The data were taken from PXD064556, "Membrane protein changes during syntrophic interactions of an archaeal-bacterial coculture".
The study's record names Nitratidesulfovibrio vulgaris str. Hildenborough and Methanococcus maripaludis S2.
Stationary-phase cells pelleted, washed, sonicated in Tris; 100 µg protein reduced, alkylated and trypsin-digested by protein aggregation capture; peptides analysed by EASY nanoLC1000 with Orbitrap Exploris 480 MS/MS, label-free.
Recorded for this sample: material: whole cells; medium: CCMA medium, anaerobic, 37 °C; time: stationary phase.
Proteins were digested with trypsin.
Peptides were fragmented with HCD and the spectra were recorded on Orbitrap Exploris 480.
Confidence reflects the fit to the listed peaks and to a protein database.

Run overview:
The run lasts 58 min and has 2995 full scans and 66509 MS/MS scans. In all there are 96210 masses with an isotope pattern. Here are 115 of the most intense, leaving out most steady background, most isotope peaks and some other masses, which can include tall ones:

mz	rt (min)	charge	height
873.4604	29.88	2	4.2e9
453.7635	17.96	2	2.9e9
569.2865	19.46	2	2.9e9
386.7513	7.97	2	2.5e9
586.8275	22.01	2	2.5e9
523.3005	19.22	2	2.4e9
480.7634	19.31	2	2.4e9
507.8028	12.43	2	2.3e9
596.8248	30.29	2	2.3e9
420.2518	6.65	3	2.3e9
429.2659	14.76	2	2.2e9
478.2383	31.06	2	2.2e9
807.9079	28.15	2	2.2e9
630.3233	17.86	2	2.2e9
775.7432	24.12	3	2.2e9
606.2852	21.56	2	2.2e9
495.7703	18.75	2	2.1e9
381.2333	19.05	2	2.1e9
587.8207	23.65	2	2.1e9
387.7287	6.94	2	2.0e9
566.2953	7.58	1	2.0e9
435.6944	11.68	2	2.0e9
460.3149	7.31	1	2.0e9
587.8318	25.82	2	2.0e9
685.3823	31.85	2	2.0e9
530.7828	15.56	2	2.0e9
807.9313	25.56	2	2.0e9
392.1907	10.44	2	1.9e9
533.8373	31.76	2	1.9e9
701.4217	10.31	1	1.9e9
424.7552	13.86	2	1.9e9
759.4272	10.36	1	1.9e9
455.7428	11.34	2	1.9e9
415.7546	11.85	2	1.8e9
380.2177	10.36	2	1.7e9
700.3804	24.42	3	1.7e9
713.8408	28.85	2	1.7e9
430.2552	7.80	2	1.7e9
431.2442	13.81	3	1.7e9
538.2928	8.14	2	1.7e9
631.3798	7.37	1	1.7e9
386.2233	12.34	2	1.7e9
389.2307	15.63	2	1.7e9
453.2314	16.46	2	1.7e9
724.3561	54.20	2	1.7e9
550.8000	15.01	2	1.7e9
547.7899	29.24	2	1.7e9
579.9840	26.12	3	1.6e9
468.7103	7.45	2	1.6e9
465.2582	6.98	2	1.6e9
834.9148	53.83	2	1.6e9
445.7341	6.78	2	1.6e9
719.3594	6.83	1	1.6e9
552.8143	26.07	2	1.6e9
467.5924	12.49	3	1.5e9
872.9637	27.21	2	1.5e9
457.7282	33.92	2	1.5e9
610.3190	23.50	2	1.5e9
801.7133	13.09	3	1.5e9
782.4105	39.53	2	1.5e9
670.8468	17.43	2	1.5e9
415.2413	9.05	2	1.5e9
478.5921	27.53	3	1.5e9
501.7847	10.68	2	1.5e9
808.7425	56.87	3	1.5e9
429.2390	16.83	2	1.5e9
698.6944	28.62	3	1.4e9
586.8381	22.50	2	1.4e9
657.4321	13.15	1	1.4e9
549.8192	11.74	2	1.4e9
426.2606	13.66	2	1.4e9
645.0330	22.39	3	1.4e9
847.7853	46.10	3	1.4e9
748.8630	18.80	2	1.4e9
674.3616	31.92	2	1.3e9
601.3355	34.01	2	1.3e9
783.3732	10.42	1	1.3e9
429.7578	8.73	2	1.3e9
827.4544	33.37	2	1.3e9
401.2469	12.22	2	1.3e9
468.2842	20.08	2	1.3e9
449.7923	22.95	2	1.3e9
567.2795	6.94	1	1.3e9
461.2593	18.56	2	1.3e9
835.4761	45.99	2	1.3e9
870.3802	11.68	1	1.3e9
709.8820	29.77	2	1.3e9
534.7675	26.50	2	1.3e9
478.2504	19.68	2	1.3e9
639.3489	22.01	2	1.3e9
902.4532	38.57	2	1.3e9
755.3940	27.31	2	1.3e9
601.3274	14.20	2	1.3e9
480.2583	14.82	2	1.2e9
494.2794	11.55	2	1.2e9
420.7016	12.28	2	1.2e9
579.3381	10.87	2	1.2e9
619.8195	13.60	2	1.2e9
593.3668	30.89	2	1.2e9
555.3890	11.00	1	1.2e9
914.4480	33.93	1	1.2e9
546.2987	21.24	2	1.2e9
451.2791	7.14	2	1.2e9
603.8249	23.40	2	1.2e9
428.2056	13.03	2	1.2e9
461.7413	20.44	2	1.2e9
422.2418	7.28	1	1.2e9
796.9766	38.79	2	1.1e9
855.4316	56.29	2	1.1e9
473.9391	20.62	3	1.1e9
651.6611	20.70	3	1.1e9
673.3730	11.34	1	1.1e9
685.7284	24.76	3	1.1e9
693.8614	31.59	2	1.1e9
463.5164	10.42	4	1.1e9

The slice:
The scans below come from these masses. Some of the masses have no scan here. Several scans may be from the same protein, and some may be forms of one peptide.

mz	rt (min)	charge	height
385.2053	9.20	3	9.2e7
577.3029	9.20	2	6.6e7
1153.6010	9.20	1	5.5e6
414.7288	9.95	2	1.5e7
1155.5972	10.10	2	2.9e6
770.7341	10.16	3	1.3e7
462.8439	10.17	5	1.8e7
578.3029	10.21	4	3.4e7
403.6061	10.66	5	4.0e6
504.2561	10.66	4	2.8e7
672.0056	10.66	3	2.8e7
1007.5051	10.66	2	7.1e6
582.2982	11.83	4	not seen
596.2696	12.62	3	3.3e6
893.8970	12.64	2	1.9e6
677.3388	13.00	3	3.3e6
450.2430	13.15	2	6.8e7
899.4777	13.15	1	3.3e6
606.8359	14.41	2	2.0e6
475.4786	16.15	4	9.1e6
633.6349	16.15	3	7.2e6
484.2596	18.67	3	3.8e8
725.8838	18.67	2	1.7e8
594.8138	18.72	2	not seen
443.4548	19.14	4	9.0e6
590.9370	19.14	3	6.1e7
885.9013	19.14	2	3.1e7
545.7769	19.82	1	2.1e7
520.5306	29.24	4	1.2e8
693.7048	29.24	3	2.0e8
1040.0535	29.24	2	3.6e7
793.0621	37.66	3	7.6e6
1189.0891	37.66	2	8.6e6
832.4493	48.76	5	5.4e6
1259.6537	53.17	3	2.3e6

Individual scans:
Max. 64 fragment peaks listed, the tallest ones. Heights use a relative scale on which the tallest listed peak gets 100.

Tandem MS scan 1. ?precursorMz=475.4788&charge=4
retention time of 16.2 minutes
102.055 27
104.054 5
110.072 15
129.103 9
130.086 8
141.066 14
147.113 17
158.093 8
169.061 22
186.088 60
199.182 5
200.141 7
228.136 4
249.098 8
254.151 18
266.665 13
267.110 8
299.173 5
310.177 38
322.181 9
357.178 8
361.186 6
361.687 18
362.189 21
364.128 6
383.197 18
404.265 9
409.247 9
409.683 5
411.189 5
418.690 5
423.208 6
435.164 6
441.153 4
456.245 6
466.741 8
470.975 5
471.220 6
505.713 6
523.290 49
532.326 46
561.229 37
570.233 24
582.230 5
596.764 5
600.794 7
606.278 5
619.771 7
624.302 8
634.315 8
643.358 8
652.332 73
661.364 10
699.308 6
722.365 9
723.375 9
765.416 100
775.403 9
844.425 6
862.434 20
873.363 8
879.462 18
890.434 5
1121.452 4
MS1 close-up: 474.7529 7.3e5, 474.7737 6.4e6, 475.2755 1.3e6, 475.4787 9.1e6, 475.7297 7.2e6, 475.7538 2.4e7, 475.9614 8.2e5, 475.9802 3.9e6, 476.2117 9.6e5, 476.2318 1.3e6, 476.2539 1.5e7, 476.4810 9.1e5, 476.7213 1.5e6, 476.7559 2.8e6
Ranking:
* EHDAFVHMGDVEGATRK [99%]
Source protein: H(2)/formate:CoB-CoM heterodisulfide,ferredoxin reductase subunit A (hdrA, Q6LWL2, Methanococcus maripaludis)
Annotated peaks:
mz,ion
102.055,a1
104.054,immonium M
110.072,immonium H
129.103,y1-H2O
130.086,y1-NH3
147.113,y1
249.098,b2-H2O
254.151,y7(3+)
266.665,y5(2+)
267.110,b2
322.181,y6-H2O(2+)
357.178,int(VEGA)
364.128,b3-H2O
404.265,y3
409.683,b7-H2O(2+)
418.690,b7(2+)
435.164,b4-H2O
441.153,int(HMGD)
466.741,y9(2+)
470.975,prec-H2O(4+)
471.220,prec-NH3(4+)
532.326,y5
561.229,b10-H2O(2+)
570.233,b10(2+)
582.230,b5-H2O
600.794,y11(2+)
619.771,b11(2+)
643.358,y6-H2O
661.364,y6
699.308,b6
1121.452,b10-H2O
Probable second peptide in the scan: ANLENVYK (2+), giving b2 186.088, b3 299.173, y2 310.177, y3 409.247, y4 523.290, y5 652.332, y6 765.416, y7 879.462

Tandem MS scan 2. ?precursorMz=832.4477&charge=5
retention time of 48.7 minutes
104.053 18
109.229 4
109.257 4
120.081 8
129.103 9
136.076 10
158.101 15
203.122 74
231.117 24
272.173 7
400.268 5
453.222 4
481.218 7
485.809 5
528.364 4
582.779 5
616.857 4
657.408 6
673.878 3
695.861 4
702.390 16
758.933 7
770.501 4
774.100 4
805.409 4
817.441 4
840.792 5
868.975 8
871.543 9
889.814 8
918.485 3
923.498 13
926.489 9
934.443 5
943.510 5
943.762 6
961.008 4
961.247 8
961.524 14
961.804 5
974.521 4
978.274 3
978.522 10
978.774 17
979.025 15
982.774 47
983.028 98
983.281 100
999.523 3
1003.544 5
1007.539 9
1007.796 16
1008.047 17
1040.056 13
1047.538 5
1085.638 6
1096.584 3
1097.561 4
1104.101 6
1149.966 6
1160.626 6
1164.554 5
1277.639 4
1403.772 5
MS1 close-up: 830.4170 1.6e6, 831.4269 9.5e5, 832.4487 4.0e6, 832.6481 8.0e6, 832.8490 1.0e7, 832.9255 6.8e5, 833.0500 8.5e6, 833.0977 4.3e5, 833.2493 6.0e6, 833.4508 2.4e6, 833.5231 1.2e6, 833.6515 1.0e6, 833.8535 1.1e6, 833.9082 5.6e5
Ranking:
* MVSAANHPNIELITFAEIKNIDGYIGNFDVTLEKKPR [99%]
Source protein: H(2)/formate:CoB-CoM heterodisulfide,ferredoxin reductase subunit A (hdrA, Q6LWL2, Methanococcus maripaludis)
Annotated peaks:
mz,ion
104.053,immonium M
120.081,immonium F
136.076,immonium Y
203.122,a2
231.117,b2
272.173,y2
400.268,y3
485.809,y8(2+)
528.364,y4
582.779,b11(2+)
616.857,y10(2+)
657.408,y5
673.878,y11(2+)
695.861,b13(2+)
702.390,y12(2+)
758.933,y13(2+)
774.100,y20(3+)
840.792,y22(3+)
868.975,y15(2+)
871.543,y7
889.814,y23(3+)
923.498,y24(3+)
926.489,y16(2+)
974.521,y17-NH3(2+)
983.028,y17(2+)
1040.056,y18(2+)
1085.638,y9
1104.101,y19(2+)
1149.966,y30(3+)
1164.554,b11
1277.639,b12
1403.772,y12

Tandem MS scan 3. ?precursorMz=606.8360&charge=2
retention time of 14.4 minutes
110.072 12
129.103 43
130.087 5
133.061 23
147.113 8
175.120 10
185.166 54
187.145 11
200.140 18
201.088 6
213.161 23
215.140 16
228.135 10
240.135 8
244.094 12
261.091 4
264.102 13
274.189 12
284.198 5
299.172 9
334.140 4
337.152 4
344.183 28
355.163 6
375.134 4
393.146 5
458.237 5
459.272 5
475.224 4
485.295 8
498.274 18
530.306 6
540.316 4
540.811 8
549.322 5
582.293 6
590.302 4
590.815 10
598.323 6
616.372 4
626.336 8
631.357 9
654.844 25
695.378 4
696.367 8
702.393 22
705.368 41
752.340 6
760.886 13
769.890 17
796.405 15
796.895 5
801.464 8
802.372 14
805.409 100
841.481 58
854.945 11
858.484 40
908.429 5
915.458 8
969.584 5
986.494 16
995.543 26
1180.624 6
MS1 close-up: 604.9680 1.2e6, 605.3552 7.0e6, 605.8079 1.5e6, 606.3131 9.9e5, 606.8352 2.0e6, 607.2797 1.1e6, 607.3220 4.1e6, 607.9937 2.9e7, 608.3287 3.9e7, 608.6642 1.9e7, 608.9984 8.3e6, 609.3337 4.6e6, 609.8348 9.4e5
Ranking:
* DQKPQELNIK [80%]
Source protein: H(2)/formate:CoB-CoM heterodisulfide,ferredoxin reductase subunit A (hdrA, Q6LWL2, Methanococcus maripaludis), if the peptide is right
Annotated peaks:
mz,ion
129.103,y1-H2O
130.087,y1-NH3
147.113,y1
244.094,b2
355.163,b3-NH3
485.295,y8(2+)
540.316,y9-H2O(2+)
540.811,y9-NH3(2+)
549.322,y9(2+)
598.323,prec-NH3(2+)
616.372,y5
841.481,y7
969.584,y8

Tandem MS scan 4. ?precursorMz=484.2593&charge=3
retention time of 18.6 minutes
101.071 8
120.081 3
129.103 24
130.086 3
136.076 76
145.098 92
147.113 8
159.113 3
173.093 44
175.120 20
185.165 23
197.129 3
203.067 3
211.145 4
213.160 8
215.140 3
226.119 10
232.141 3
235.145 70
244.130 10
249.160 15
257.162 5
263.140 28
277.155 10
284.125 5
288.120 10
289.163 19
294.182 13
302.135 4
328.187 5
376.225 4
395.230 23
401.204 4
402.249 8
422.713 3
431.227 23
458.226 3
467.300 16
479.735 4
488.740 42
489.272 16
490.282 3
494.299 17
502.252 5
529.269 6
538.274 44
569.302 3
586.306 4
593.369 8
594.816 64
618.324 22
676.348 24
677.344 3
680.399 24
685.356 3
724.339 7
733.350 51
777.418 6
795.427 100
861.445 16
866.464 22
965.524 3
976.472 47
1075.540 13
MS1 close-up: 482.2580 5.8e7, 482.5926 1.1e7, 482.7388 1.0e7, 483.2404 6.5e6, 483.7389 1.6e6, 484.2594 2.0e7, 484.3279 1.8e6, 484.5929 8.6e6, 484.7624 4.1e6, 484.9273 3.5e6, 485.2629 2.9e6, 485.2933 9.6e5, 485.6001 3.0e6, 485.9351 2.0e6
Ranking:
* VYLVDKDESIGGR [99%]
Source protein: H(2)/formate:CoB-CoM heterodisulfide,ferredoxin reductase subunit A (hdrA, Q6LWL2, Methanococcus maripaludis)
Annotated peaks:
mz,ion
136.076,immonium Y
175.120,y1
185.165,int(LV-CO)
213.160,int(LV)
232.141,y2
235.145,a2
244.130,int(DK)
249.160,int(YL-CO)
263.140,b2
277.155,int(YL)
289.163,y3
328.187,int(LVD)
376.225,b3
402.249,y4
422.713,y8-NH3(2+)
431.227,y8(2+)
458.226,int(VDKD)
479.735,y9-H2O(2+)
488.740,y9(2+)
529.269,y10-H2O(2+)
538.274,y10(2+)
586.306,y11-NH3(2+)
594.816,y11(2+)
618.324,y6
676.348,y12(2+)
733.350,y7
861.445,y8
976.472,y9
1075.540,y10

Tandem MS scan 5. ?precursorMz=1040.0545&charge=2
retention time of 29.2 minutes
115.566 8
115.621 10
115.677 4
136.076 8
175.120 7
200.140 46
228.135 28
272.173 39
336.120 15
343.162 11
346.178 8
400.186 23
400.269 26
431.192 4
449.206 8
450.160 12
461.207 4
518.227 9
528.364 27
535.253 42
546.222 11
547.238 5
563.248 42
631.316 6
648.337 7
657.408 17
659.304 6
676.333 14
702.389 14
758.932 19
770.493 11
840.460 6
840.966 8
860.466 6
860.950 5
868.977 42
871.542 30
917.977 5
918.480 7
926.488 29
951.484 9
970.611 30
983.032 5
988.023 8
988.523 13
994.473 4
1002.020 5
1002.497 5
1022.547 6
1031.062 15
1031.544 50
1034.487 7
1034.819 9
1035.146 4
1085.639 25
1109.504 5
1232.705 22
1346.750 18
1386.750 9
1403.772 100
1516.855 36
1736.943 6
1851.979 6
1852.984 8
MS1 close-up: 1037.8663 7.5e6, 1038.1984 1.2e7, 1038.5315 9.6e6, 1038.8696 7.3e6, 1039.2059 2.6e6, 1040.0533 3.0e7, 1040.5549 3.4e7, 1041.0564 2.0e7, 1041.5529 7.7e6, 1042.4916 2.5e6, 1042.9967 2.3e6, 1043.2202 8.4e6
Compared with scan 2, the neutral mass is about 2079.11 Da lighter. Recurring here: that scan's y7, y9, y12, y12(2+), y13(2+), y15(2+), y16(2+) and y17(2+).
Ranking:
* NIDGYIGNFDVTLEKKPR [99%]
Source protein: H(2)/formate:CoB-CoM heterodisulfide,ferredoxin reductase subunit A (hdrA, Q6LWL2, Methanococcus maripaludis)
Annotated peaks:
mz,ion
136.076,immonium Y
175.120,y1
200.140,a2
228.135,b2
272.173,y2
336.120,int(DGY)
343.162,b3
400.186,b4
400.269,y3
449.206,int(IDGY)
528.364,y4
535.253,a5
546.222,b5-NH3
563.248,b5
648.337,a6
657.408,y5
659.304,b6-NH3
676.333,b6
702.389,y12(2+)
758.932,y13(2+)
770.493,y6
840.460,y14(2+)
840.966,y14(2+) M+1
860.466,y15-NH3(2+)
868.977,y15(2+)
871.542,y7
917.977,y16-NH3(2+)
918.480,y16-NH3(2+) M+1
926.488,y16(2+)
970.611,y8
983.032,y17(2+)
994.473,b9
1031.544,prec-NH3(2+)
1085.639,y9
1109.504,b10
1232.705,y10
1346.750,y11
1386.750,y12-NH3
1403.772,y12
1516.855,y13
1736.943,y15
1851.979,y16
1852.984,y16 M+1

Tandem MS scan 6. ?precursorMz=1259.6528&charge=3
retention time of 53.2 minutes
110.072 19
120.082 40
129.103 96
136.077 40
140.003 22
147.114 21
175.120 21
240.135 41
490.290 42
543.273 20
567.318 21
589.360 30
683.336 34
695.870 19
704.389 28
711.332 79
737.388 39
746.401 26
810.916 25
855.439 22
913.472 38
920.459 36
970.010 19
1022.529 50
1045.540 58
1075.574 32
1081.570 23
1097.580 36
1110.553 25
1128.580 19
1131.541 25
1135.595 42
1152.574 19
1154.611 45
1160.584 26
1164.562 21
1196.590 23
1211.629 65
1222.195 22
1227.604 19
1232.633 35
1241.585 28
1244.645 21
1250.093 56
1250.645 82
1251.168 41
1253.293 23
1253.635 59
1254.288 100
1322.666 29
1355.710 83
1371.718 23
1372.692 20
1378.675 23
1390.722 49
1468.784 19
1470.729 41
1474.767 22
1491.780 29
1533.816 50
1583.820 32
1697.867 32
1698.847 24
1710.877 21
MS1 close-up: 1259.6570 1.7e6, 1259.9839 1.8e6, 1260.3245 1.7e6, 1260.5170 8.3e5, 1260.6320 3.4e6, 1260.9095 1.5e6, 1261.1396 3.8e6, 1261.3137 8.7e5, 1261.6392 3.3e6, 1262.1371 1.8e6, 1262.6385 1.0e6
Relative to scan 2, the neutral mass is about 381.27 Da lighter. The peaks in common include that scan's b11 and b13(2+). Moved by the same mass, divided by the ion's charge: scan 2's y9 to 704.389 (y6 here), y12 to 1022.529 (y9 here), y19(2+) to 913.472 (y16(2+) here).
Ranking:
* MVSAANHPNIELITFAEIKNIDGYIGNFDVTLEK [99%]
Source protein: H(2)/formate:CoB-CoM heterodisulfide,ferredoxin reductase subunit A (hdrA, Q6LWL2, Methanococcus maripaludis)
Annotated peaks:
mz,ion
110.072,immonium H
120.082,immonium F
129.103,y1-H2O
136.077,immonium Y
147.114,y1
490.290,y4
567.318,int(PNIEL)
589.360,y5
683.336,a7
695.870,b13(2+)
704.389,y6
711.332,b7
737.388,b14-H2O(2+)
746.401,b14(2+)
810.916,b15-H2O(2+)
855.439,b16(2+)
913.472,y16(2+)
970.010,y17(2+)
1022.529,y9
1097.580,b20(2+)
1135.595,y10
1164.562,b11
1211.629,b22(2+)
1250.645,y22(2+)
1253.635,prec-H2O(3+)
1355.710,y12
1371.718,y24(2+)
1372.692,b13-H2O
1390.722,b13
1470.729,y13
1474.767,b14-NH3
1491.780,b14
1533.816,y27(2+)
1583.820,y14
1697.867,y15

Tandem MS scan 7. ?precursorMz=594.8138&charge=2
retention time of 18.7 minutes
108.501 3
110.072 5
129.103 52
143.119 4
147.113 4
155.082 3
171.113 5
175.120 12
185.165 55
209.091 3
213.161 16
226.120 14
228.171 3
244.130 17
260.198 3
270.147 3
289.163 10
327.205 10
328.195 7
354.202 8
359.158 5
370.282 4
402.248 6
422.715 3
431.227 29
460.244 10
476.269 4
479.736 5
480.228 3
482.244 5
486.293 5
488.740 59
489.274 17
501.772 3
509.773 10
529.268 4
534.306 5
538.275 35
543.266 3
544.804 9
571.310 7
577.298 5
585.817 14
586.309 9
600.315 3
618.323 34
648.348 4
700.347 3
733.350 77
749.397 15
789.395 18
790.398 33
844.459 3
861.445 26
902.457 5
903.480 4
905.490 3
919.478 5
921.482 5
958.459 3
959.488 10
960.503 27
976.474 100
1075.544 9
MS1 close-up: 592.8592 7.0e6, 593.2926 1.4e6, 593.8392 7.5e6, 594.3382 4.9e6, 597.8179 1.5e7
Relative to scan 4, the neutral mass is about 262.14 Da lighter. Recurring here: that scan's y6, y7, y8, y8(2+), y9, y9(2+), y10 and y10(2+).
Ranking:
* LVDKDESIGGR [99%]
Source protein: H(2)/formate:CoB-CoM heterodisulfide,ferredoxin reductase subunit A (hdrA, Q6LWL2, Methanococcus maripaludis)
Annotated peaks:
mz,ion
143.119,int(IG-CO)
171.113,int(IG)
175.120,y1
185.165,a2
213.161,b2
244.130,int(DK)
289.163,y3
359.158,int(DKD)
402.248,y4
422.715,y8-NH3(2+)
431.227,y8(2+)
479.736,y9-H2O(2+)
480.228,y9-NH3(2+)
488.740,y9(2+)
529.268,y10-H2O(2+)
538.275,y10(2+)
571.310,b5
585.817,prec-H2O(2+)
586.309,prec-NH3(2+)
600.315,y6-H2O
618.323,y6
700.347,b6
733.350,y7
861.445,y8
958.459,y9-H2O
976.474,y9
1075.544,y10

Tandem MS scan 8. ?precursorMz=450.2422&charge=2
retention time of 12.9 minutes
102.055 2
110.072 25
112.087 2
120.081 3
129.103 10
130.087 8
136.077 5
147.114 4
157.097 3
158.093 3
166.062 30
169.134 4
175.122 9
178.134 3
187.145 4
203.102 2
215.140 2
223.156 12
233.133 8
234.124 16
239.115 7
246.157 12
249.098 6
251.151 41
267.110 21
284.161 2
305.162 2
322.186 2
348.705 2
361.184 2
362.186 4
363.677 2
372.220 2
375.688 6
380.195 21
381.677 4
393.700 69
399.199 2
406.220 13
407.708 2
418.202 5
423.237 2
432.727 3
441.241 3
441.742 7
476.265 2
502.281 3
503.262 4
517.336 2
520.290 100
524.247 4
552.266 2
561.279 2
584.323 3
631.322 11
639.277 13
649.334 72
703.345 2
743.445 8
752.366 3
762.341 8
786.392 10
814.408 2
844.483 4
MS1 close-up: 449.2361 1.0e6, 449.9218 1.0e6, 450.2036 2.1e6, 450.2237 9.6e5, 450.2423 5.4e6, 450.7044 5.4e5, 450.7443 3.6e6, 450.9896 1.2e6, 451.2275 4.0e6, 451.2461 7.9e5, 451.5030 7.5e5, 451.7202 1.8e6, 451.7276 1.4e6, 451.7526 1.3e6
Ranking:
* IHEPTFR [98%]
Source protein: H(2)/formate:CoB-CoM heterodisulfide,ferredoxin reductase subunit A (hdrA, Q6LWL2, Methanococcus maripaludis)
Annotated peaks:
mz,ion
102.055,immonium E
110.072,immonium H
112.087,immonium R-NH3
120.081,immonium F
158.093,y1-NH3
175.122,y1
223.156,a2
239.115,int(HE-CO)
249.098,int(HE-H2O)
251.151,b2
267.110,int(HE)
305.162,y2-NH3
322.186,y2
362.186,b3-H2O
380.195,b3
393.700,y6(2+)
423.237,y3
441.241,prec-H2O(2+)
502.281,y4-H2O
503.262,y4-NH3
520.290,y4
631.322,y5-H2O
649.334,y5
786.392,y6

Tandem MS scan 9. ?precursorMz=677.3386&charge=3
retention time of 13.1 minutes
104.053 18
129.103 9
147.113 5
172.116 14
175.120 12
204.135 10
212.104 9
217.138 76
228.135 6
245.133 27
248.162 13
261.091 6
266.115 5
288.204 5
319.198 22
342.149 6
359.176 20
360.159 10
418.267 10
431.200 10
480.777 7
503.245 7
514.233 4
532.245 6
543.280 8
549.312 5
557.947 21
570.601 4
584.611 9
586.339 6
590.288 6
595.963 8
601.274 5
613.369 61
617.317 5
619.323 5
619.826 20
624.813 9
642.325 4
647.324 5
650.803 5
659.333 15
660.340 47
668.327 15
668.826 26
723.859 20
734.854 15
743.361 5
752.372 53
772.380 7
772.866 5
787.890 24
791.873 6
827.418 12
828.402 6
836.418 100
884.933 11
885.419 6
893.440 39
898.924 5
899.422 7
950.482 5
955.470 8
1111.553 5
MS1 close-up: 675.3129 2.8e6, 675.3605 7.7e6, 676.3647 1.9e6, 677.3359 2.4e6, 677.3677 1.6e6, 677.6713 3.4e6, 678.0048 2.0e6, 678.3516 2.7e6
Ranking:
* MINPAGPTHGH[Oxidation]EIRPSDGK [65%]
Source protein: H(2)/formate:CoB-CoM heterodisulfide,ferredoxin reductase subunit A (hdrA, Q6LWL2, Methanococcus maripaludis), if the peptide is right
Annotated peaks:
mz,ion
104.053,immonium M
129.103,y1-H2O
147.113,y1
204.135,y2
212.104,int(NP)
217.138,a2
228.135,int(IN)
245.133,b2
342.149,b3-NH3
359.176,b3
503.245,y5
557.947,y16(3+)
595.963,y17(3+)
624.813,y11(2+)
642.325,y6-NH3
723.859,y13(2+)
743.361,y14-H2O(2+)
752.372,y14(2+)
787.890,y15(2+)
827.418,y16-H2O(2+)
836.418,y16(2+)
884.933,y17-NH3(2+)
893.440,y17(2+)
1111.553,y10

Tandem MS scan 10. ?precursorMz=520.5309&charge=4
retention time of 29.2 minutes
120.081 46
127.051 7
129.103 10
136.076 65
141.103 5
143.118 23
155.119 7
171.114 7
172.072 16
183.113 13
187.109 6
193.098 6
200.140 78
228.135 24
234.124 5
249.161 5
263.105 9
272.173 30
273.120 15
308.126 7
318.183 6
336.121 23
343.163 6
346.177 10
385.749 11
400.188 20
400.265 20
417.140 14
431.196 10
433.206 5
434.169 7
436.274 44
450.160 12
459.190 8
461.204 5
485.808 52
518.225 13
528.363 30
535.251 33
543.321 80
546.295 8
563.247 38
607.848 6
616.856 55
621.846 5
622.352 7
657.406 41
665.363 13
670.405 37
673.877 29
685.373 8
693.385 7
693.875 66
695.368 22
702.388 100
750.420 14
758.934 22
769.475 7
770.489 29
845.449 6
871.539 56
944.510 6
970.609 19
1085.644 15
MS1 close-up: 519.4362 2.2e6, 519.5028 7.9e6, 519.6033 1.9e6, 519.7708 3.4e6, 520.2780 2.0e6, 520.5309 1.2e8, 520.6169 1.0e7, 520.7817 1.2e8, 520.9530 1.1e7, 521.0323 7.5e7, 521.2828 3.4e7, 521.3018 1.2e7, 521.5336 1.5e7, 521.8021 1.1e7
Same neutral mass as scan 5, in a different charge state and at about the same time. The peaks in common include that scan's y4, y5, y6, y7, y8, y9, y12(2+) and y13(2+).
Ranking:
* NIDGYIGNFDVTLEKKPR [99%]
Source protein: H(2)/formate:CoB-CoM heterodisulfide,ferredoxin reductase subunit A (hdrA, Q6LWL2, Methanococcus maripaludis)
Annotated peaks:
mz,ion
120.081,immonium F
136.076,immonium Y
143.118,int(IG-CO)
171.114,int(IG)
172.072,int(GN)
200.140,a2
228.135,b2
263.105,int(FD)
272.173,y2
336.121,int(DGY)
343.163,b3
385.749,y6(2+)
400.188,b4
400.265,y3
434.169,int(GNFD)
436.274,y7(2+)
485.808,y8(2+)
528.363,y4
535.251,a5
543.321,y9(2+)
563.247,b5
607.848,y10-H2O(2+)
616.856,y10(2+)
657.406,y5
665.363,y11-NH3(2+)
673.877,y11(2+)
693.385,y12-H2O(2+)
693.875,y12-NH3(2+)
702.388,y12(2+)
750.420,y13-NH3(2+)
758.934,y13(2+)
770.489,y6
871.539,y7
970.609,y8
1085.644,y9

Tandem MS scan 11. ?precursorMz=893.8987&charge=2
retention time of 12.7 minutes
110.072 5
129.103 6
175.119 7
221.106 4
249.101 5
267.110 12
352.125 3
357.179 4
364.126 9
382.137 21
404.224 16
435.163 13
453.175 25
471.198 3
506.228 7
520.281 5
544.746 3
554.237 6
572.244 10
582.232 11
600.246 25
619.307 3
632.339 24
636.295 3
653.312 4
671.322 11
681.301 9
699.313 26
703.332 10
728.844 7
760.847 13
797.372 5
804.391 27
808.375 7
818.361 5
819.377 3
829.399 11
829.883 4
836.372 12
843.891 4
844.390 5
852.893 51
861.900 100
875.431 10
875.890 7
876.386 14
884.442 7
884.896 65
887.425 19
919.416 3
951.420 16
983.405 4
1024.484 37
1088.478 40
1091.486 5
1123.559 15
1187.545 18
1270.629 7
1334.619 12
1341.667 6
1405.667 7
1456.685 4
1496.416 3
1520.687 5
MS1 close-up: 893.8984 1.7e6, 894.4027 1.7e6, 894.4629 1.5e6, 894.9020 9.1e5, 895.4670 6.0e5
Against scan 1, this peptide measures about 112.10 Da lighter. The peaks in common include that scan's b2 and b6. Moved by the same mass, divided by the ion's charge: that scan's y11(2+) to 544.746 (y10(2+) here).
Ranking:
* EHDAFVHM[Oxidation]GDVEGATR [99%]
Source protein: H(2)/formate:CoB-CoM heterodisulfide,ferredoxin reductase subunit A (hdrA, Q6LWL2, Methanococcus maripaludis)
Annotated peaks:
mz,ion
110.072,immonium H
175.119,y1
249.101,b2-H2O
267.110,b2
357.179,int(VEGA)
364.126,b3-H2O
382.137,b3
404.224,y4
435.163,b4-H2O
453.175,b4
471.198,int(HDAF)
544.746,y10(2+)
582.232,b5-H2O
600.246,b5
632.339,y6
671.322,a6
681.301,b6-H2O
699.313,b6
703.332,y13(2+)
728.844,y14-CH4SO(2+)
760.847,y14(2+)
804.391,y8
808.375,a7
818.361,b7-H2O
836.372,b7
861.900,prec-CH4SO(2+)
884.896,prec-H2O(2+)
887.425,y9-CH4SO
951.420,y9
983.405,b8
1024.484,y10-CH4SO
1088.478,y10
1123.559,y11-CH4SO
1187.545,y11
1270.629,y12-CH4SO
1334.619,y12
1341.667,y13-CH4SO
1405.667,y13
1456.685,y14-CH4SO
1520.687,y14

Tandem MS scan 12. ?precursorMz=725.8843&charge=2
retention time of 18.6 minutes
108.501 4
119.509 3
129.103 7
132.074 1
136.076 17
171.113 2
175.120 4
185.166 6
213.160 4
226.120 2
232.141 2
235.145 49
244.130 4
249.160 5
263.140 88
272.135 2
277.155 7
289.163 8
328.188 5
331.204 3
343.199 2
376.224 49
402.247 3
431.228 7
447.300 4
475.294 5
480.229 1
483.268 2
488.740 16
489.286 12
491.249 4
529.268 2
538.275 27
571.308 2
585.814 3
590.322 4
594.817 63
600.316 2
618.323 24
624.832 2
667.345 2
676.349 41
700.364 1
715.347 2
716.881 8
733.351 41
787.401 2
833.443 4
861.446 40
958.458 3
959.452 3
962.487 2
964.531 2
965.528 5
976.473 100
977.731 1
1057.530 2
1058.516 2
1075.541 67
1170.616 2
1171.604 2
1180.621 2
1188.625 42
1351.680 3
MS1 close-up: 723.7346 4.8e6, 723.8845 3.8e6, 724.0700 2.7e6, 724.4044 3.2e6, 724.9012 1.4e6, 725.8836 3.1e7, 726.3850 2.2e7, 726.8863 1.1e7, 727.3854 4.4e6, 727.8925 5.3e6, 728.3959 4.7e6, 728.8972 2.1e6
Same neutral mass as scan 4, in a different charge state and at about the same time. The peaks in common include that scan's y8, y8(2+), y9, y9(2+), y10, y10(2+), y11(2+) and y12(2+).
Ranking:
* VYLVDKDESIGGR [99%]
Source protein: H(2)/formate:CoB-CoM heterodisulfide,ferredoxin reductase subunit A (hdrA, Q6LWL2, Methanococcus maripaludis)
Annotated peaks:
mz,ion
136.076,immonium Y
171.113,int(IG)
175.120,y1
185.166,int(LV-CO)
213.160,int(LV)
232.141,y2
235.145,a2
244.130,int(DK)
249.160,int(YL-CO)
263.140,b2
272.135,y3-NH3
277.155,int(YL)
289.163,y3
328.188,int(LVD)
343.199,int(VDK)
376.224,b3
402.247,y4
431.228,y8(2+)
447.300,a4
475.294,b4
480.229,y9-NH3(2+)
488.740,y9(2+)
491.249,int(YLVD)
529.268,y10-H2O(2+)
538.275,y10(2+)
585.814,y11-H2O(2+)
590.322,b5
594.817,y11(2+)
600.316,y6-H2O
618.323,y6
667.345,y12-H2O(2+)
676.349,y12(2+)
715.347,y7-H2O
716.881,prec-H2O(2+)
733.351,y7
833.443,b7
861.446,y8
958.458,y9-H2O
959.452,y9-NH3
962.487,b8
976.473,y9
1057.530,y10-H2O
1058.516,y10-NH3
1075.541,y10
1170.616,y11-H2O
1171.604,y11-NH3
1188.625,y11
1351.680,y12

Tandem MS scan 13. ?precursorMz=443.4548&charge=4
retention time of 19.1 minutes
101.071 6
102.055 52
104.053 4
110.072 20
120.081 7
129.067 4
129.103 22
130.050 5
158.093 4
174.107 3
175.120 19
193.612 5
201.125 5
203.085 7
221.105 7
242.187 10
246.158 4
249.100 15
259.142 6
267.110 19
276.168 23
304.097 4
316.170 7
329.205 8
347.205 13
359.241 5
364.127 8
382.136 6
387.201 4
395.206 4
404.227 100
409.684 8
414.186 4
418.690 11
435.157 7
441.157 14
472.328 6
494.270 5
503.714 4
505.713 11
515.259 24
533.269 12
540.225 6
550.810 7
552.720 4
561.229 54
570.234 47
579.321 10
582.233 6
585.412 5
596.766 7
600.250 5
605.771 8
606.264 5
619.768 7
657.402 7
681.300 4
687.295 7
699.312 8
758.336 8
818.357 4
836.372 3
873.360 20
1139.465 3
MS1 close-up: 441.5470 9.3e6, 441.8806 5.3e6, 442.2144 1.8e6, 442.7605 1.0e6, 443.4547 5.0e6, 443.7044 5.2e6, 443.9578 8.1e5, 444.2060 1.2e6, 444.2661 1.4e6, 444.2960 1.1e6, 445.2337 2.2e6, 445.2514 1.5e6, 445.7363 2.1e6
Against scan 11, this peptide measures about 15.99 Da lighter. Shared peaks include that scan's b2, b3, b5, b6, b7, y1 and y4.
Ranking:
* EHDAFVHMGDVEGATR [99%]
Source protein: H(2)/formate:CoB-CoM heterodisulfide,ferredoxin reductase subunit A (hdrA, Q6LWL2, Methanococcus maripaludis)
Annotated peaks:
mz,ion
101.071,int(GA-CO)
102.055,a1
104.053,immonium M
110.072,immonium H
120.081,immonium F
129.067,int(GA)
158.093,y1-NH3
174.107,y3(2+)
175.120,y1
193.612,y4-H2O(2+)
249.100,b2-H2O
259.142,y2-NH3
267.110,b2
276.168,y2
304.097,int(MGD)
347.205,y3
364.127,b3-H2O
382.136,b3
387.201,y4-NH3
404.227,y4
409.684,b7-H2O(2+)
418.690,b7(2+)
441.157,int(HMGD)
503.714,b9-H2O(2+)
515.259,y5-H2O
533.269,y5
561.229,b10-H2O(2+)
570.234,b10(2+)
582.233,b5-H2O
600.250,b5
619.768,b11(2+)
681.300,b6-H2O
699.312,b6
818.357,b7-H2O
836.372,b7
1139.465,b10

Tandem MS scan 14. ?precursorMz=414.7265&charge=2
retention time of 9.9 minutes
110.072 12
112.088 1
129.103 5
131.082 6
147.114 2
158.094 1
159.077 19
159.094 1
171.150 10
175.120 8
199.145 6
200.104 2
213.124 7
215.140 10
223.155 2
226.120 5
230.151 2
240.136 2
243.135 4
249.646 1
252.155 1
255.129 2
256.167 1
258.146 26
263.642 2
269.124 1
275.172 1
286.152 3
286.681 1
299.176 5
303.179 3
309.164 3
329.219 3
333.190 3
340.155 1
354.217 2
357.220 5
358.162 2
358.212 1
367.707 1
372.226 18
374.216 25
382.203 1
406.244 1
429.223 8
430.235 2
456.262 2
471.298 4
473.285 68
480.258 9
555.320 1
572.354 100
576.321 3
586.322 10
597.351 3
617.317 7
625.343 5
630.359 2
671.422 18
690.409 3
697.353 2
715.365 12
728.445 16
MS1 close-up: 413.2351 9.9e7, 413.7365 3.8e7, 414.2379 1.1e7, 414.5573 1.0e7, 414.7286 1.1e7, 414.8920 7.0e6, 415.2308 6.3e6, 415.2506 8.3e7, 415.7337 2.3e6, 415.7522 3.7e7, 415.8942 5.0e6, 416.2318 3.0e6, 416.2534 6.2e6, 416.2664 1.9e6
Ranking:
* LEDVPQK [90%]
Source protein: H(2)/formate:CoB-CoM heterodisulfide,ferredoxin reductase subunit A (hdrA, Q6LWL2, Methanococcus maripaludis)
Annotated peaks:
mz,ion
129.103,y1-H2O
147.114,y1
215.140,a2
243.135,b2
258.146,y2-NH3
275.172,y2
340.155,b3-H2O
354.217,y3-H2O
358.162,b3
372.226,y3
471.298,y4
586.322,y5
697.353,y6-H2O
715.365,y6

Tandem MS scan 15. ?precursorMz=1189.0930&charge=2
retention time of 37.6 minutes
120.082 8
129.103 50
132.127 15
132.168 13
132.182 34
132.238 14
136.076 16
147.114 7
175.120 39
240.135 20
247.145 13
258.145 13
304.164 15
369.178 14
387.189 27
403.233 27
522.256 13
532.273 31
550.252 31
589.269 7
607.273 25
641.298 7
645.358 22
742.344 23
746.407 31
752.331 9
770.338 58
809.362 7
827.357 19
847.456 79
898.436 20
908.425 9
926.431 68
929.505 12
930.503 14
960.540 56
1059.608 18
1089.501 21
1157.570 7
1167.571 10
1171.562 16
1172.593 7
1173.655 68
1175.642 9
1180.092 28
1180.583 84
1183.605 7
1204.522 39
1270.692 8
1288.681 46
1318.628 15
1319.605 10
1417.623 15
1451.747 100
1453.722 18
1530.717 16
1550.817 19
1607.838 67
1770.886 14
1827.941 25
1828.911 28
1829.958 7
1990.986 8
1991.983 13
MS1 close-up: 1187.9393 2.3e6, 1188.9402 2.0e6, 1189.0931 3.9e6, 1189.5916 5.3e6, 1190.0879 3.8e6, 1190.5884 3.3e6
Ranking:
* KEEYGYGVYDNVITTLEVER [99%]
Source protein: H(2)/formate:CoB-CoM heterodisulfide,ferredoxin reductase subunit A (hdrA, Q6LWL2, Methanococcus maripaludis)
Annotated peaks:
mz,ion
136.076,immonium Y
175.120,y1
240.135,b2-H2O
258.145,b2
304.164,y2
369.178,b3-H2O
387.189,b3
403.233,y3
522.256,a4
532.273,y4
550.252,b4
589.269,b5-H2O
607.273,b5
645.358,y5
742.344,a6
746.407,y6
752.331,b6-H2O
770.338,b6
827.357,b7
847.456,y7
898.436,a8
908.425,b8-H2O
926.431,b8
960.540,y8
1059.608,y9
1089.501,b9
1173.655,y10
1180.092,prec-H2O(2+)
1180.583,prec-NH3(2+)
1204.522,b10
1288.681,y11
1417.623,b12
1451.747,y12
1530.717,b13
1550.817,y13
1607.838,y14
1770.886,y15
1827.941,y16
1990.986,y17
1991.983,y17 M+1

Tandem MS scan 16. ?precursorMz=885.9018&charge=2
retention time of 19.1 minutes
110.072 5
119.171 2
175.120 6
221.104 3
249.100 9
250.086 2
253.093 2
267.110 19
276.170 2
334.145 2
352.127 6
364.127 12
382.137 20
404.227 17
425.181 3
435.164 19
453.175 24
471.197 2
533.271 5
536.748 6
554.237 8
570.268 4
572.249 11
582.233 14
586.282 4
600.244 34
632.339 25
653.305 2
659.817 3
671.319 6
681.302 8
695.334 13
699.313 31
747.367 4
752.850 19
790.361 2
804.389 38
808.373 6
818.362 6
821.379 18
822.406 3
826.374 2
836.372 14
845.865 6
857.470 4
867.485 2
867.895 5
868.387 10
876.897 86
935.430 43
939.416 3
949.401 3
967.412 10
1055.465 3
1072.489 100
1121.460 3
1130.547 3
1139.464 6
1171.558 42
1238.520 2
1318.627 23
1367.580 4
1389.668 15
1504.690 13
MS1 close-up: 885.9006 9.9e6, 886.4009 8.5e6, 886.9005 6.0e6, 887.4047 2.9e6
The same neutral mass as scan 13, in a different charge state and at about the same time. Shared peaks include scan 13's b5, b6, b7, b10, y1, y2, y4 and y5.
Ranking:
* EHDAFVHMGDVEGATR [99%]
Source protein: H(2)/formate:CoB-CoM heterodisulfide,ferredoxin reductase subunit A (hdrA, Q6LWL2, Methanococcus maripaludis)
Annotated peaks:
mz,ion
110.072,immonium H
175.120,y1
249.100,b2-H2O
253.093,int(HD)
267.110,b2
276.170,y2
364.127,b3-H2O
382.137,b3
404.227,y4
425.181,a4
435.164,b4-H2O
453.175,b4
533.271,y5
536.748,y10(2+)
572.249,a5
582.233,b5-H2O
586.282,y11(2+)
600.244,b5
632.339,y6
659.817,y12(2+)
671.319,a6
681.302,b6-H2O
695.334,y13(2+)
699.313,b6
747.367,y7
752.850,y14(2+)
804.389,y8
808.373,a7
818.362,b7-H2O
821.379,y15(2+)
836.372,b7
876.897,prec-H2O(2+)
935.430,y9
939.416,a8
949.401,b8-H2O
967.412,b8
1055.465,y10-NH3
1072.489,y10
1121.460,b10-H2O
1139.464,b10
1171.558,y11
1318.627,y12
1367.580,b12
1389.668,y13
1504.690,y14

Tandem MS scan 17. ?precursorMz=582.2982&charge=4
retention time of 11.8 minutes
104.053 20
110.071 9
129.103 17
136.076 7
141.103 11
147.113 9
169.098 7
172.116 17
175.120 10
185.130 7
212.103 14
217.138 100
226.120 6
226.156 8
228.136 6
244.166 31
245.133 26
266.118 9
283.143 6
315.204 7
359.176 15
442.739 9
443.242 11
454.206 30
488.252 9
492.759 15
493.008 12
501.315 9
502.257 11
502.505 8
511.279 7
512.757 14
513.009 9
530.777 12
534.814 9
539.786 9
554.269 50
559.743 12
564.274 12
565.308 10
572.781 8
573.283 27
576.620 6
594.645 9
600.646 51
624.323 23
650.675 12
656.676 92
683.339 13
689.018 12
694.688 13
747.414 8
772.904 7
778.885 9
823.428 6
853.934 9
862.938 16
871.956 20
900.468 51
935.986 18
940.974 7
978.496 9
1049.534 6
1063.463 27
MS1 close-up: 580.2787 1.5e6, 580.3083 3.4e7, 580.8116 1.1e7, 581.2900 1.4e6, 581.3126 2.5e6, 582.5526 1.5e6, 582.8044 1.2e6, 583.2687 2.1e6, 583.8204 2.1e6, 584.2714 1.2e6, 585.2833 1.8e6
Ranking:
* MINPAGPTHGH[Oxidation]EIRPSDGKAPK [35%]
* MINPAGPTH[Oxidation]GHEIRPSDGKAPK [35%]
Positional isomers that this scan does not fully resolve.
Source protein: H(2)/formate:CoB-CoM heterodisulfide,ferredoxin reductase subunit A (hdrA, Q6LWL2, Methanococcus maripaludis), if the peptide is right
Annotated peaks (top candidate):
mz,ion
104.053,immonium M
110.071,immonium H
129.103,y1-H2O
141.103,int(PA-CO)
147.113,y1
169.098,int(PA)
212.103,int(NP)
217.138,a2
226.120,int(PAG)
226.156,y2-H2O
228.136,int(IN)
244.166,y2
245.133,b2
283.143,int(NPA)
315.204,y3
359.176,b3
492.759,y19(4+)
493.008,y19(4+) M+1
534.814,y10(2+)
600.646,y17(3+)
624.323,y18(3+)
656.676,y19(3+)
694.688,y20(3+)
772.904,y14(2+)
823.428,y15(2+)
871.956,y16(2+)
900.468,y17(2+)
935.986,y18(2+)

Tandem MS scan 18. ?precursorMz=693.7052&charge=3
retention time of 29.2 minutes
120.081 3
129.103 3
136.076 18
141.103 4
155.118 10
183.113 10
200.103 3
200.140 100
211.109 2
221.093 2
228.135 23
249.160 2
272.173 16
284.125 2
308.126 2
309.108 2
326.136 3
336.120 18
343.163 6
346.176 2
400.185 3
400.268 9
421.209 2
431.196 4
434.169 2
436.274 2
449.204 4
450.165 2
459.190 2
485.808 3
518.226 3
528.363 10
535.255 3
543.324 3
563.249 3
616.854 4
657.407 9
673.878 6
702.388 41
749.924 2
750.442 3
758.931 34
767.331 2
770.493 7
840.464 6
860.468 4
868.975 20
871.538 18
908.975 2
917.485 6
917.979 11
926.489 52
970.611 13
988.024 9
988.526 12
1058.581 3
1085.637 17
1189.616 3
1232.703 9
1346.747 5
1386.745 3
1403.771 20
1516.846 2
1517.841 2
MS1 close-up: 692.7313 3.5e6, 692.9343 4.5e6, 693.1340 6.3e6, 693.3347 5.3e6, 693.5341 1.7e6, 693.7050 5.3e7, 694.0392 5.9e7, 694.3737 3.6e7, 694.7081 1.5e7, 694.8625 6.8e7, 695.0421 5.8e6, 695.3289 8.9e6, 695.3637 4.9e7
Same neutral mass as scan 5, at another charge and at about the same time. Recurring here: that scan's y11, y12, y12(2+), y13, y13(2+), y14(2+), y15(2+) and y16(2+).
Ranking:
* NIDGYIGNFDVTLEKKPR [99%]
Source protein: H(2)/formate:CoB-CoM heterodisulfide,ferredoxin reductase subunit A (hdrA, Q6LWL2, Methanococcus maripaludis)
Annotated peaks:
mz,ion
120.081,immonium F
136.076,immonium Y
200.140,a2
211.109,b2-NH3
221.093,int(GY)
228.135,b2
272.173,y2
326.136,b3-NH3
336.120,int(DGY)
343.163,b3
400.185,b4
400.268,y3
434.169,int(GNFD)
436.274,y7(2+)
449.204,int(IDGY)
485.808,y8(2+)
528.363,y4
535.255,a5
543.324,y9(2+)
563.249,b5
616.854,y10(2+)
657.407,y5
673.878,y11(2+)
702.388,y12(2+)
749.924,y13-H2O(2+)
758.931,y13(2+)
770.493,y6
840.464,y14(2+)
860.468,y15-NH3(2+)
868.975,y15(2+)
871.538,y7
917.485,y16-H2O(2+)
917.979,y16-NH3(2+)
926.489,y16(2+)
970.611,y8
1085.637,y9
1232.703,y10
1346.747,y11
1386.745,y12-NH3
1403.771,y12
1516.846,y13
1517.841,y13 M+1

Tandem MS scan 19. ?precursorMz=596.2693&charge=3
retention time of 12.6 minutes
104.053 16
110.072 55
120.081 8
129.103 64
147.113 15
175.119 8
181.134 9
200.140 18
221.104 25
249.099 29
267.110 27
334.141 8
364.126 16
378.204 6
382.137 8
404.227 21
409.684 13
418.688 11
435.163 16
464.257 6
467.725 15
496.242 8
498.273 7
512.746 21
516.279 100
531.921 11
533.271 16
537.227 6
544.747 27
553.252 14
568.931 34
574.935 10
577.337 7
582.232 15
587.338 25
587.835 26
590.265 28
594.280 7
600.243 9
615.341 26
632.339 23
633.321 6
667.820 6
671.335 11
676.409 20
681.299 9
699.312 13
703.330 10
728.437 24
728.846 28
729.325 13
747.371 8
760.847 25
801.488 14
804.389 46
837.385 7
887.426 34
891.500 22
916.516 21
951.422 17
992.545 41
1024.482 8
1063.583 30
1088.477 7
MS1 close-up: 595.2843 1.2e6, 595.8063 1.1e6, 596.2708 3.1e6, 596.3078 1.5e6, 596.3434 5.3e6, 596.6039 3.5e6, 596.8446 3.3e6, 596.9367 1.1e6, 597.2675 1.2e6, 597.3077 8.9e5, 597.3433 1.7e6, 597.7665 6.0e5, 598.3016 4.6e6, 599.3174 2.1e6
Same neutral mass as scan 11, in a different charge state and at about the same time. Recurring here: scan 11's y4, y6, y8, y9, y10, y10(2+), y13(2+) and y14(2+).
Ranking:
* EHDAFVHM[Oxidation]GDVEGATR [99%]
Source protein: H(2)/formate:CoB-CoM heterodisulfide,ferredoxin reductase subunit A (hdrA, Q6LWL2, Methanococcus maripaludis)
Annotated peaks:
mz,ion
104.053,immonium M
110.072,immonium H
120.081,immonium F
175.119,y1
249.099,b2-H2O
267.110,b2
334.141,int(DAF)
364.126,b3-H2O
382.137,b3
404.227,y4
409.684,b7-H2O(2+)
418.688,b7(2+)
435.163,b4-H2O
512.746,y10-CH4SO(2+)
533.271,y5
544.747,y10(2+)
553.252,y15(3+)
574.935,prec-CH4SO(3+)
582.232,b5-H2O
590.265,prec-H2O(3+)
594.280,y11(2+)
600.243,b5
632.339,y6
667.820,y12(2+)
671.335,y13-CH4SO(2+)
681.299,b6-H2O
699.312,b6
703.330,y13(2+)
728.846,y14-CH4SO(2+)
747.371,y7
760.847,y14(2+)
804.389,y8
887.426,y9-CH4SO
951.422,y9
1024.482,y10-CH4SO
1088.477,y10
Probable second peptide in the scan: KATYLVPGGGTK (2+), giving y1 147.113, b2 200.140, y6 516.279, b5 577.337, b6 676.409, y8 728.437, y9 891.500, y10 992.545, y11 1063.583

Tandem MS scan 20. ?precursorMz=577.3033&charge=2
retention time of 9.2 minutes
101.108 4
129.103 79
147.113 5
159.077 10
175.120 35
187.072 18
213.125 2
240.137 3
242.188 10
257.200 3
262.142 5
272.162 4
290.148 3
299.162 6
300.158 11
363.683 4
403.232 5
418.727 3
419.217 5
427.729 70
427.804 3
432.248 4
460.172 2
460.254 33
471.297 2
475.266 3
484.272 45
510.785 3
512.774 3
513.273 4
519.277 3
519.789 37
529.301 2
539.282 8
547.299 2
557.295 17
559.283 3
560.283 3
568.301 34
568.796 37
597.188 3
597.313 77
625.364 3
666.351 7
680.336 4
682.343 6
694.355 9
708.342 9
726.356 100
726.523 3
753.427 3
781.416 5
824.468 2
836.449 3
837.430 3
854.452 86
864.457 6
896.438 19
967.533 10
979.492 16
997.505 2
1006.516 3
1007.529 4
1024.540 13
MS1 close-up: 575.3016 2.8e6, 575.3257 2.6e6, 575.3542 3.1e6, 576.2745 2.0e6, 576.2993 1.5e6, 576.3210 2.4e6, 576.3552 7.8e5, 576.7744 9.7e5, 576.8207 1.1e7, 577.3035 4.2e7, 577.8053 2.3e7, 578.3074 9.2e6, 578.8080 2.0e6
Ranking:
* DAIKEHGLDR [99%]
Source protein: H(2)/formate:CoB-CoM heterodisulfide,ferredoxin reductase subunit A (hdrA, Q6LWL2, Methanococcus maripaludis)
Annotated peaks:
mz,ion
101.108,immonium K
159.077,a2
175.120,y1
187.072,b2
242.188,int(IK)
272.162,a3
290.148,y2
299.162,y5(2+)
300.158,b3
363.683,y6(2+)
403.232,y3
418.727,y7-H2O(2+)
419.217,y7-NH3(2+)
427.729,y7(2+)
460.254,y4
475.266,y8-H2O(2+)
484.272,y8(2+)
510.785,y9-H2O(2+)
519.789,y9(2+)
529.301,a5
539.282,b5-H2O
557.295,b5
568.301,prec-H2O(2+)
568.796,prec-NH3(2+)
597.313,y5
694.355,b6
708.342,y6-H2O
726.356,y6
836.449,y7-H2O
837.430,y7-NH3
854.452,y7
864.457,b8
967.533,y8
979.492,b9
Probable second peptide in the scan: KKDVYSGLDK (2+), giving y1 147.113, b2 257.200, y2 262.142, y4 432.248, b4 471.297, y5 519.277, y6 682.343, y7 781.416, y8 896.438, y9 1024.540

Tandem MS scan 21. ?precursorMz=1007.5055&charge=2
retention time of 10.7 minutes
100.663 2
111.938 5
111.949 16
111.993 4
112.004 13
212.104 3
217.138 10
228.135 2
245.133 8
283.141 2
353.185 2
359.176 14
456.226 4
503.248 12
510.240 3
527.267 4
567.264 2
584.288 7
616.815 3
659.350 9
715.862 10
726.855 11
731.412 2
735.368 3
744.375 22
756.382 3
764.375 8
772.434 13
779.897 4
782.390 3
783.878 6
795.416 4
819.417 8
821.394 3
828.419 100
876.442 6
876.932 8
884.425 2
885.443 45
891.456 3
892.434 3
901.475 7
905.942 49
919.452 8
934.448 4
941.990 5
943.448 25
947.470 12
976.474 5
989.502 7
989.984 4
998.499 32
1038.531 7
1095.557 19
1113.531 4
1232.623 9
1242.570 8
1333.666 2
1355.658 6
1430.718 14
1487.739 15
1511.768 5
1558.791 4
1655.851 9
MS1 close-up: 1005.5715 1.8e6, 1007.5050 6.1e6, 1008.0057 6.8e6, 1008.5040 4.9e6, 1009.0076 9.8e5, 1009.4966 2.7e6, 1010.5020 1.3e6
Ranking:
* MINPAGPTHGHEIRPSDGK [99%]
Source protein: H(2)/formate:CoB-CoM heterodisulfide,ferredoxin reductase subunit A (hdrA, Q6LWL2, Methanococcus maripaludis)
Annotated peaks:
mz,ion
212.104,int(NP)
217.138,a2
228.135,int(IN)
245.133,b2
283.141,int(NPA)
359.176,b3
456.226,b4
503.248,y5
510.240,b5-NH3
527.267,b5
567.264,b6-NH3
584.288,b6
616.815,y11(2+)
659.350,y6
715.862,y13(2+)
735.368,y14-H2O(2+)
744.375,y14(2+)
756.382,b14(2+)
764.375,b8-H2O
772.434,y7
779.897,y15(2+)
782.390,b8
819.417,y16-H2O(2+)
828.419,y16(2+)
876.442,y17-H2O(2+)
876.932,y17-NH3(2+)
885.443,y17(2+)
891.456,a9
901.475,y8
905.942,b17(2+)
919.452,b9
934.448,b18(2+)
941.990,y18(2+)
976.474,b10
998.499,prec-H2O(2+)
1038.531,y9
1095.557,y10
1113.531,b11
1232.623,y11
1242.570,b12
1333.666,y12
1355.658,b13
1430.718,y13
1487.739,y14
1511.768,b14
1558.791,y15

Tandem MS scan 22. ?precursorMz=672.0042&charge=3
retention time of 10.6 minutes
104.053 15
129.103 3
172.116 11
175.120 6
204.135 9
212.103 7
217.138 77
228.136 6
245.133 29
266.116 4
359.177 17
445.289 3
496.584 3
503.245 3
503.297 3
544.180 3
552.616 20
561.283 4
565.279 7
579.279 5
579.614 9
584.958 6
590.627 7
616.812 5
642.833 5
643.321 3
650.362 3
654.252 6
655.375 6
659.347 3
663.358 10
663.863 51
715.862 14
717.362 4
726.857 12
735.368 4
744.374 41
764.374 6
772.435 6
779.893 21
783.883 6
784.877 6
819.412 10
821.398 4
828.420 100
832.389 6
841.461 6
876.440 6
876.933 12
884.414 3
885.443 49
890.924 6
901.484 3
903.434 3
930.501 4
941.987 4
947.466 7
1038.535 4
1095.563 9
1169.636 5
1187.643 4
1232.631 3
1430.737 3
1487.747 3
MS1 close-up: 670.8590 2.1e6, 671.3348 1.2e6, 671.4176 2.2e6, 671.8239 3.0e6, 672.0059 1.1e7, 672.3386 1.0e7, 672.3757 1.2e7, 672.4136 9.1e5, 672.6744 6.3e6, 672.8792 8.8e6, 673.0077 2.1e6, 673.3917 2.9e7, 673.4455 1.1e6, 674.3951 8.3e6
The same neutral mass as scan 21, in a different charge state and at about the same time. Recurring here: that scan's y13, y13(2+), y14, y14(2+), y15(2+), y16(2+), y17(2+) and y18(2+).
Ranking:
* MINPAGPTHGHEIRPSDGK [99%]
Source protein: H(2)/formate:CoB-CoM heterodisulfide,ferredoxin reductase subunit A (hdrA, Q6LWL2, Methanococcus maripaludis)
Annotated peaks:
mz,ion
104.053,immonium M
129.103,y1-H2O
204.135,y2
212.103,int(NP)
217.138,a2
228.136,int(IN)
245.133,b2
359.177,b3
503.245,y5
552.616,y16(3+)
561.283,int(PAGPTH)
590.627,y17(3+)
616.812,y11(2+)
659.347,y6
715.862,y13(2+)
735.368,y14-H2O(2+)
744.374,y14(2+)
764.374,b8-H2O
772.435,y7
779.893,y15(2+)
819.412,y16-H2O(2+)
828.420,y16(2+)
876.440,y17-H2O(2+)
876.933,y17-NH3(2+)
885.443,y17(2+)
901.484,y8
941.987,y18(2+)
1038.535,y9
1095.563,y10
1232.631,y11
1430.737,y13
1487.747,y14
Probable second peptide in the scan: RKENIAETLNR (2+), giving y1 175.120, y4 503.297, b7 841.461, y8 930.501, b10 1169.636, y10 1187.643

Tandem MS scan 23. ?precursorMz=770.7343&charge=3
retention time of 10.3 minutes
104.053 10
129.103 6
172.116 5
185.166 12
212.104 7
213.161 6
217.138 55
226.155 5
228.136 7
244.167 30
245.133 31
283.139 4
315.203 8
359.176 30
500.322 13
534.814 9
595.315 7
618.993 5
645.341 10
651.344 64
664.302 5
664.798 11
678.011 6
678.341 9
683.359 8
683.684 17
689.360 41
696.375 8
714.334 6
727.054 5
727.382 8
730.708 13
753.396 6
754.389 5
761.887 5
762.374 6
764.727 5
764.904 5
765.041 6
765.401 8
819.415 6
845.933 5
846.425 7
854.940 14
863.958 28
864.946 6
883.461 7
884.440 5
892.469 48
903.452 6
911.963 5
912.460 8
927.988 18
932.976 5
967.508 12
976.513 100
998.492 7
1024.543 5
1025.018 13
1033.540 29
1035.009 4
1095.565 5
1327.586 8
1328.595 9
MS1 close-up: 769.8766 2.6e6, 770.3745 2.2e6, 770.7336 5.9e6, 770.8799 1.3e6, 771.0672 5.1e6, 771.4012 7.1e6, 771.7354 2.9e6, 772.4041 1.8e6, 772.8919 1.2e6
Against scan 21, this peptide measures about 296.18 Da heavier. The peaks in common include that scan's b2 and b3. Shifted by that mass, divided by the ion's charge: scan 21's y11(2+) to 764.904 (y14(2+) here), y13(2+) to 863.958 (y16(2+) here), y14(2+) to 892.469 (y17(2+) here), y15(2+) to 927.988 (y18(2+) here), y16(2+) to 976.513 (y19(2+) here).
Ranking:
* MINPAGPTHGHEIRPSDGKAPK [99%]
Source protein: H(2)/formate:CoB-CoM heterodisulfide,ferredoxin reductase subunit A (hdrA, Q6LWL2, Methanococcus maripaludis)
Annotated peaks:
mz,ion
104.053,immonium M
129.103,y1-H2O
212.104,int(NP)
217.138,a2
226.155,y2-H2O
228.136,int(IN)
244.167,y2
245.133,b2
283.139,int(NPA)
315.203,y3
359.176,b3
500.322,y5
534.814,y10(2+)
651.344,y19(3+)
678.341,b13(2+)
689.360,y20(3+)
696.375,y13(2+)
727.054,y21(3+)
727.382,y21(3+) M+1
764.727,prec-H2O(3+)
764.904,y14(2+)
765.401,y14(2+) M+1
863.958,y16(2+)
883.461,y17-H2O(2+)
892.469,y17(2+)
927.988,y18(2+)
967.508,y19-H2O(2+)
976.513,y19(2+)
998.492,b19(2+)
1025.018,b20-H2O(2+)
1033.540,y20(2+)

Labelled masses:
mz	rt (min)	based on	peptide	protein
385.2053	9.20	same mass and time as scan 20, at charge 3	DAIKEHGLDR	hdrA
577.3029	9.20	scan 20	DAIKEHGLDR	hdrA
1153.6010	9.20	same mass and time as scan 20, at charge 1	DAIKEHGLDR	hdrA
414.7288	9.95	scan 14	LEDVPQK	hdrA
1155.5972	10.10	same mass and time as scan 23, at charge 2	MINPAGPTHGHEIRPSDGKAPK	hdrA
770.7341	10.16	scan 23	MINPAGPTHGHEIRPSDGKAPK	hdrA
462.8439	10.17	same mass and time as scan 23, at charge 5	MINPAGPTHGHEIRPSDGKAPK	hdrA
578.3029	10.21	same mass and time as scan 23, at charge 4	MINPAGPTHGHEIRPSDGKAPK	hdrA
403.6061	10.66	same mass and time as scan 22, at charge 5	MINPAGPTHGHEIRPSDGK	hdrA
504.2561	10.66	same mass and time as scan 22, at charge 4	MINPAGPTHGHEIRPSDGK	hdrA
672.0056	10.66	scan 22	MINPAGPTHGHEIRPSDGK	hdrA
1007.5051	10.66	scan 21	MINPAGPTHGHEIRPSDGK	hdrA
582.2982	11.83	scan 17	MINPAGPTHGH[Oxidation]EIRPSDGKAPK (only a guess)	hdrA, if the peptide is right
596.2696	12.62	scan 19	EHDAFVHM[Oxidation]GDVEGATR	hdrA
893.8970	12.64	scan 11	EHDAFVHM[Oxidation]GDVEGATR	hdrA
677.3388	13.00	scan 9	MINPAGPTHGH[Oxidation]EIRPSDGK (uncertain)	hdrA, if the peptide is right
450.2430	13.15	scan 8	IHEPTFR	hdrA
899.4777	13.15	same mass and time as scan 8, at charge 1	IHEPTFR	hdrA
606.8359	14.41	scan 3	DQKPQELNIK (uncertain)	hdrA, if the peptide is right
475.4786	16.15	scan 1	EHDAFVHMGDVEGATRK	hdrA
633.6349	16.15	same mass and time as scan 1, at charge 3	EHDAFVHMGDVEGATRK	hdrA
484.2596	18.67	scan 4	VYLVDKDESIGGR	hdrA
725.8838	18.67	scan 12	VYLVDKDESIGGR	hdrA
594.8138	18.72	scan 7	LVDKDESIGGR	hdrA
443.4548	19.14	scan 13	EHDAFVHMGDVEGATR	hdrA
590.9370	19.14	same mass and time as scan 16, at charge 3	EHDAFVHMGDVEGATR	hdrA
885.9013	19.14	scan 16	EHDAFVHMGDVEGATR	hdrA
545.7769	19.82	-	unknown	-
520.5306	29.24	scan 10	NIDGYIGNFDVTLEKKPR	hdrA
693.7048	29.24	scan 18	NIDGYIGNFDVTLEKKPR	hdrA
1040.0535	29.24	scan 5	NIDGYIGNFDVTLEKKPR	hdrA
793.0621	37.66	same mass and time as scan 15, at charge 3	KEEYGYGVYDNVITTLEVER	hdrA
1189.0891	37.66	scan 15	KEEYGYGVYDNVITTLEVER	hdrA
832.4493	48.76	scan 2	MVSAANHPNIELITFAEIKNIDGYIGNFDVTLEKKPR	hdrA
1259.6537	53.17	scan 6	MVSAANHPNIELITFAEIKNIDGYIGNFDVTLEK	hdrA

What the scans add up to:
- Scans 1, 2, 4, 5, 6, 7, 8, 10, 11, 12, 13, 14, 15, 16, 18, 19, 20, 21, 22 and 23: 13 peptides of H(2)/formate:CoB-CoM heterodisulfide,ferredoxin reductase subunit A (hdrA, Q6LWL2, Methanococcus maripaludis). These scans cover residues 56-65, 75-81, 101-117, 132-138, 169-181, 203-239 and 338-379 of its 658 residues. Scans 3, 9 and 17 may belong here too.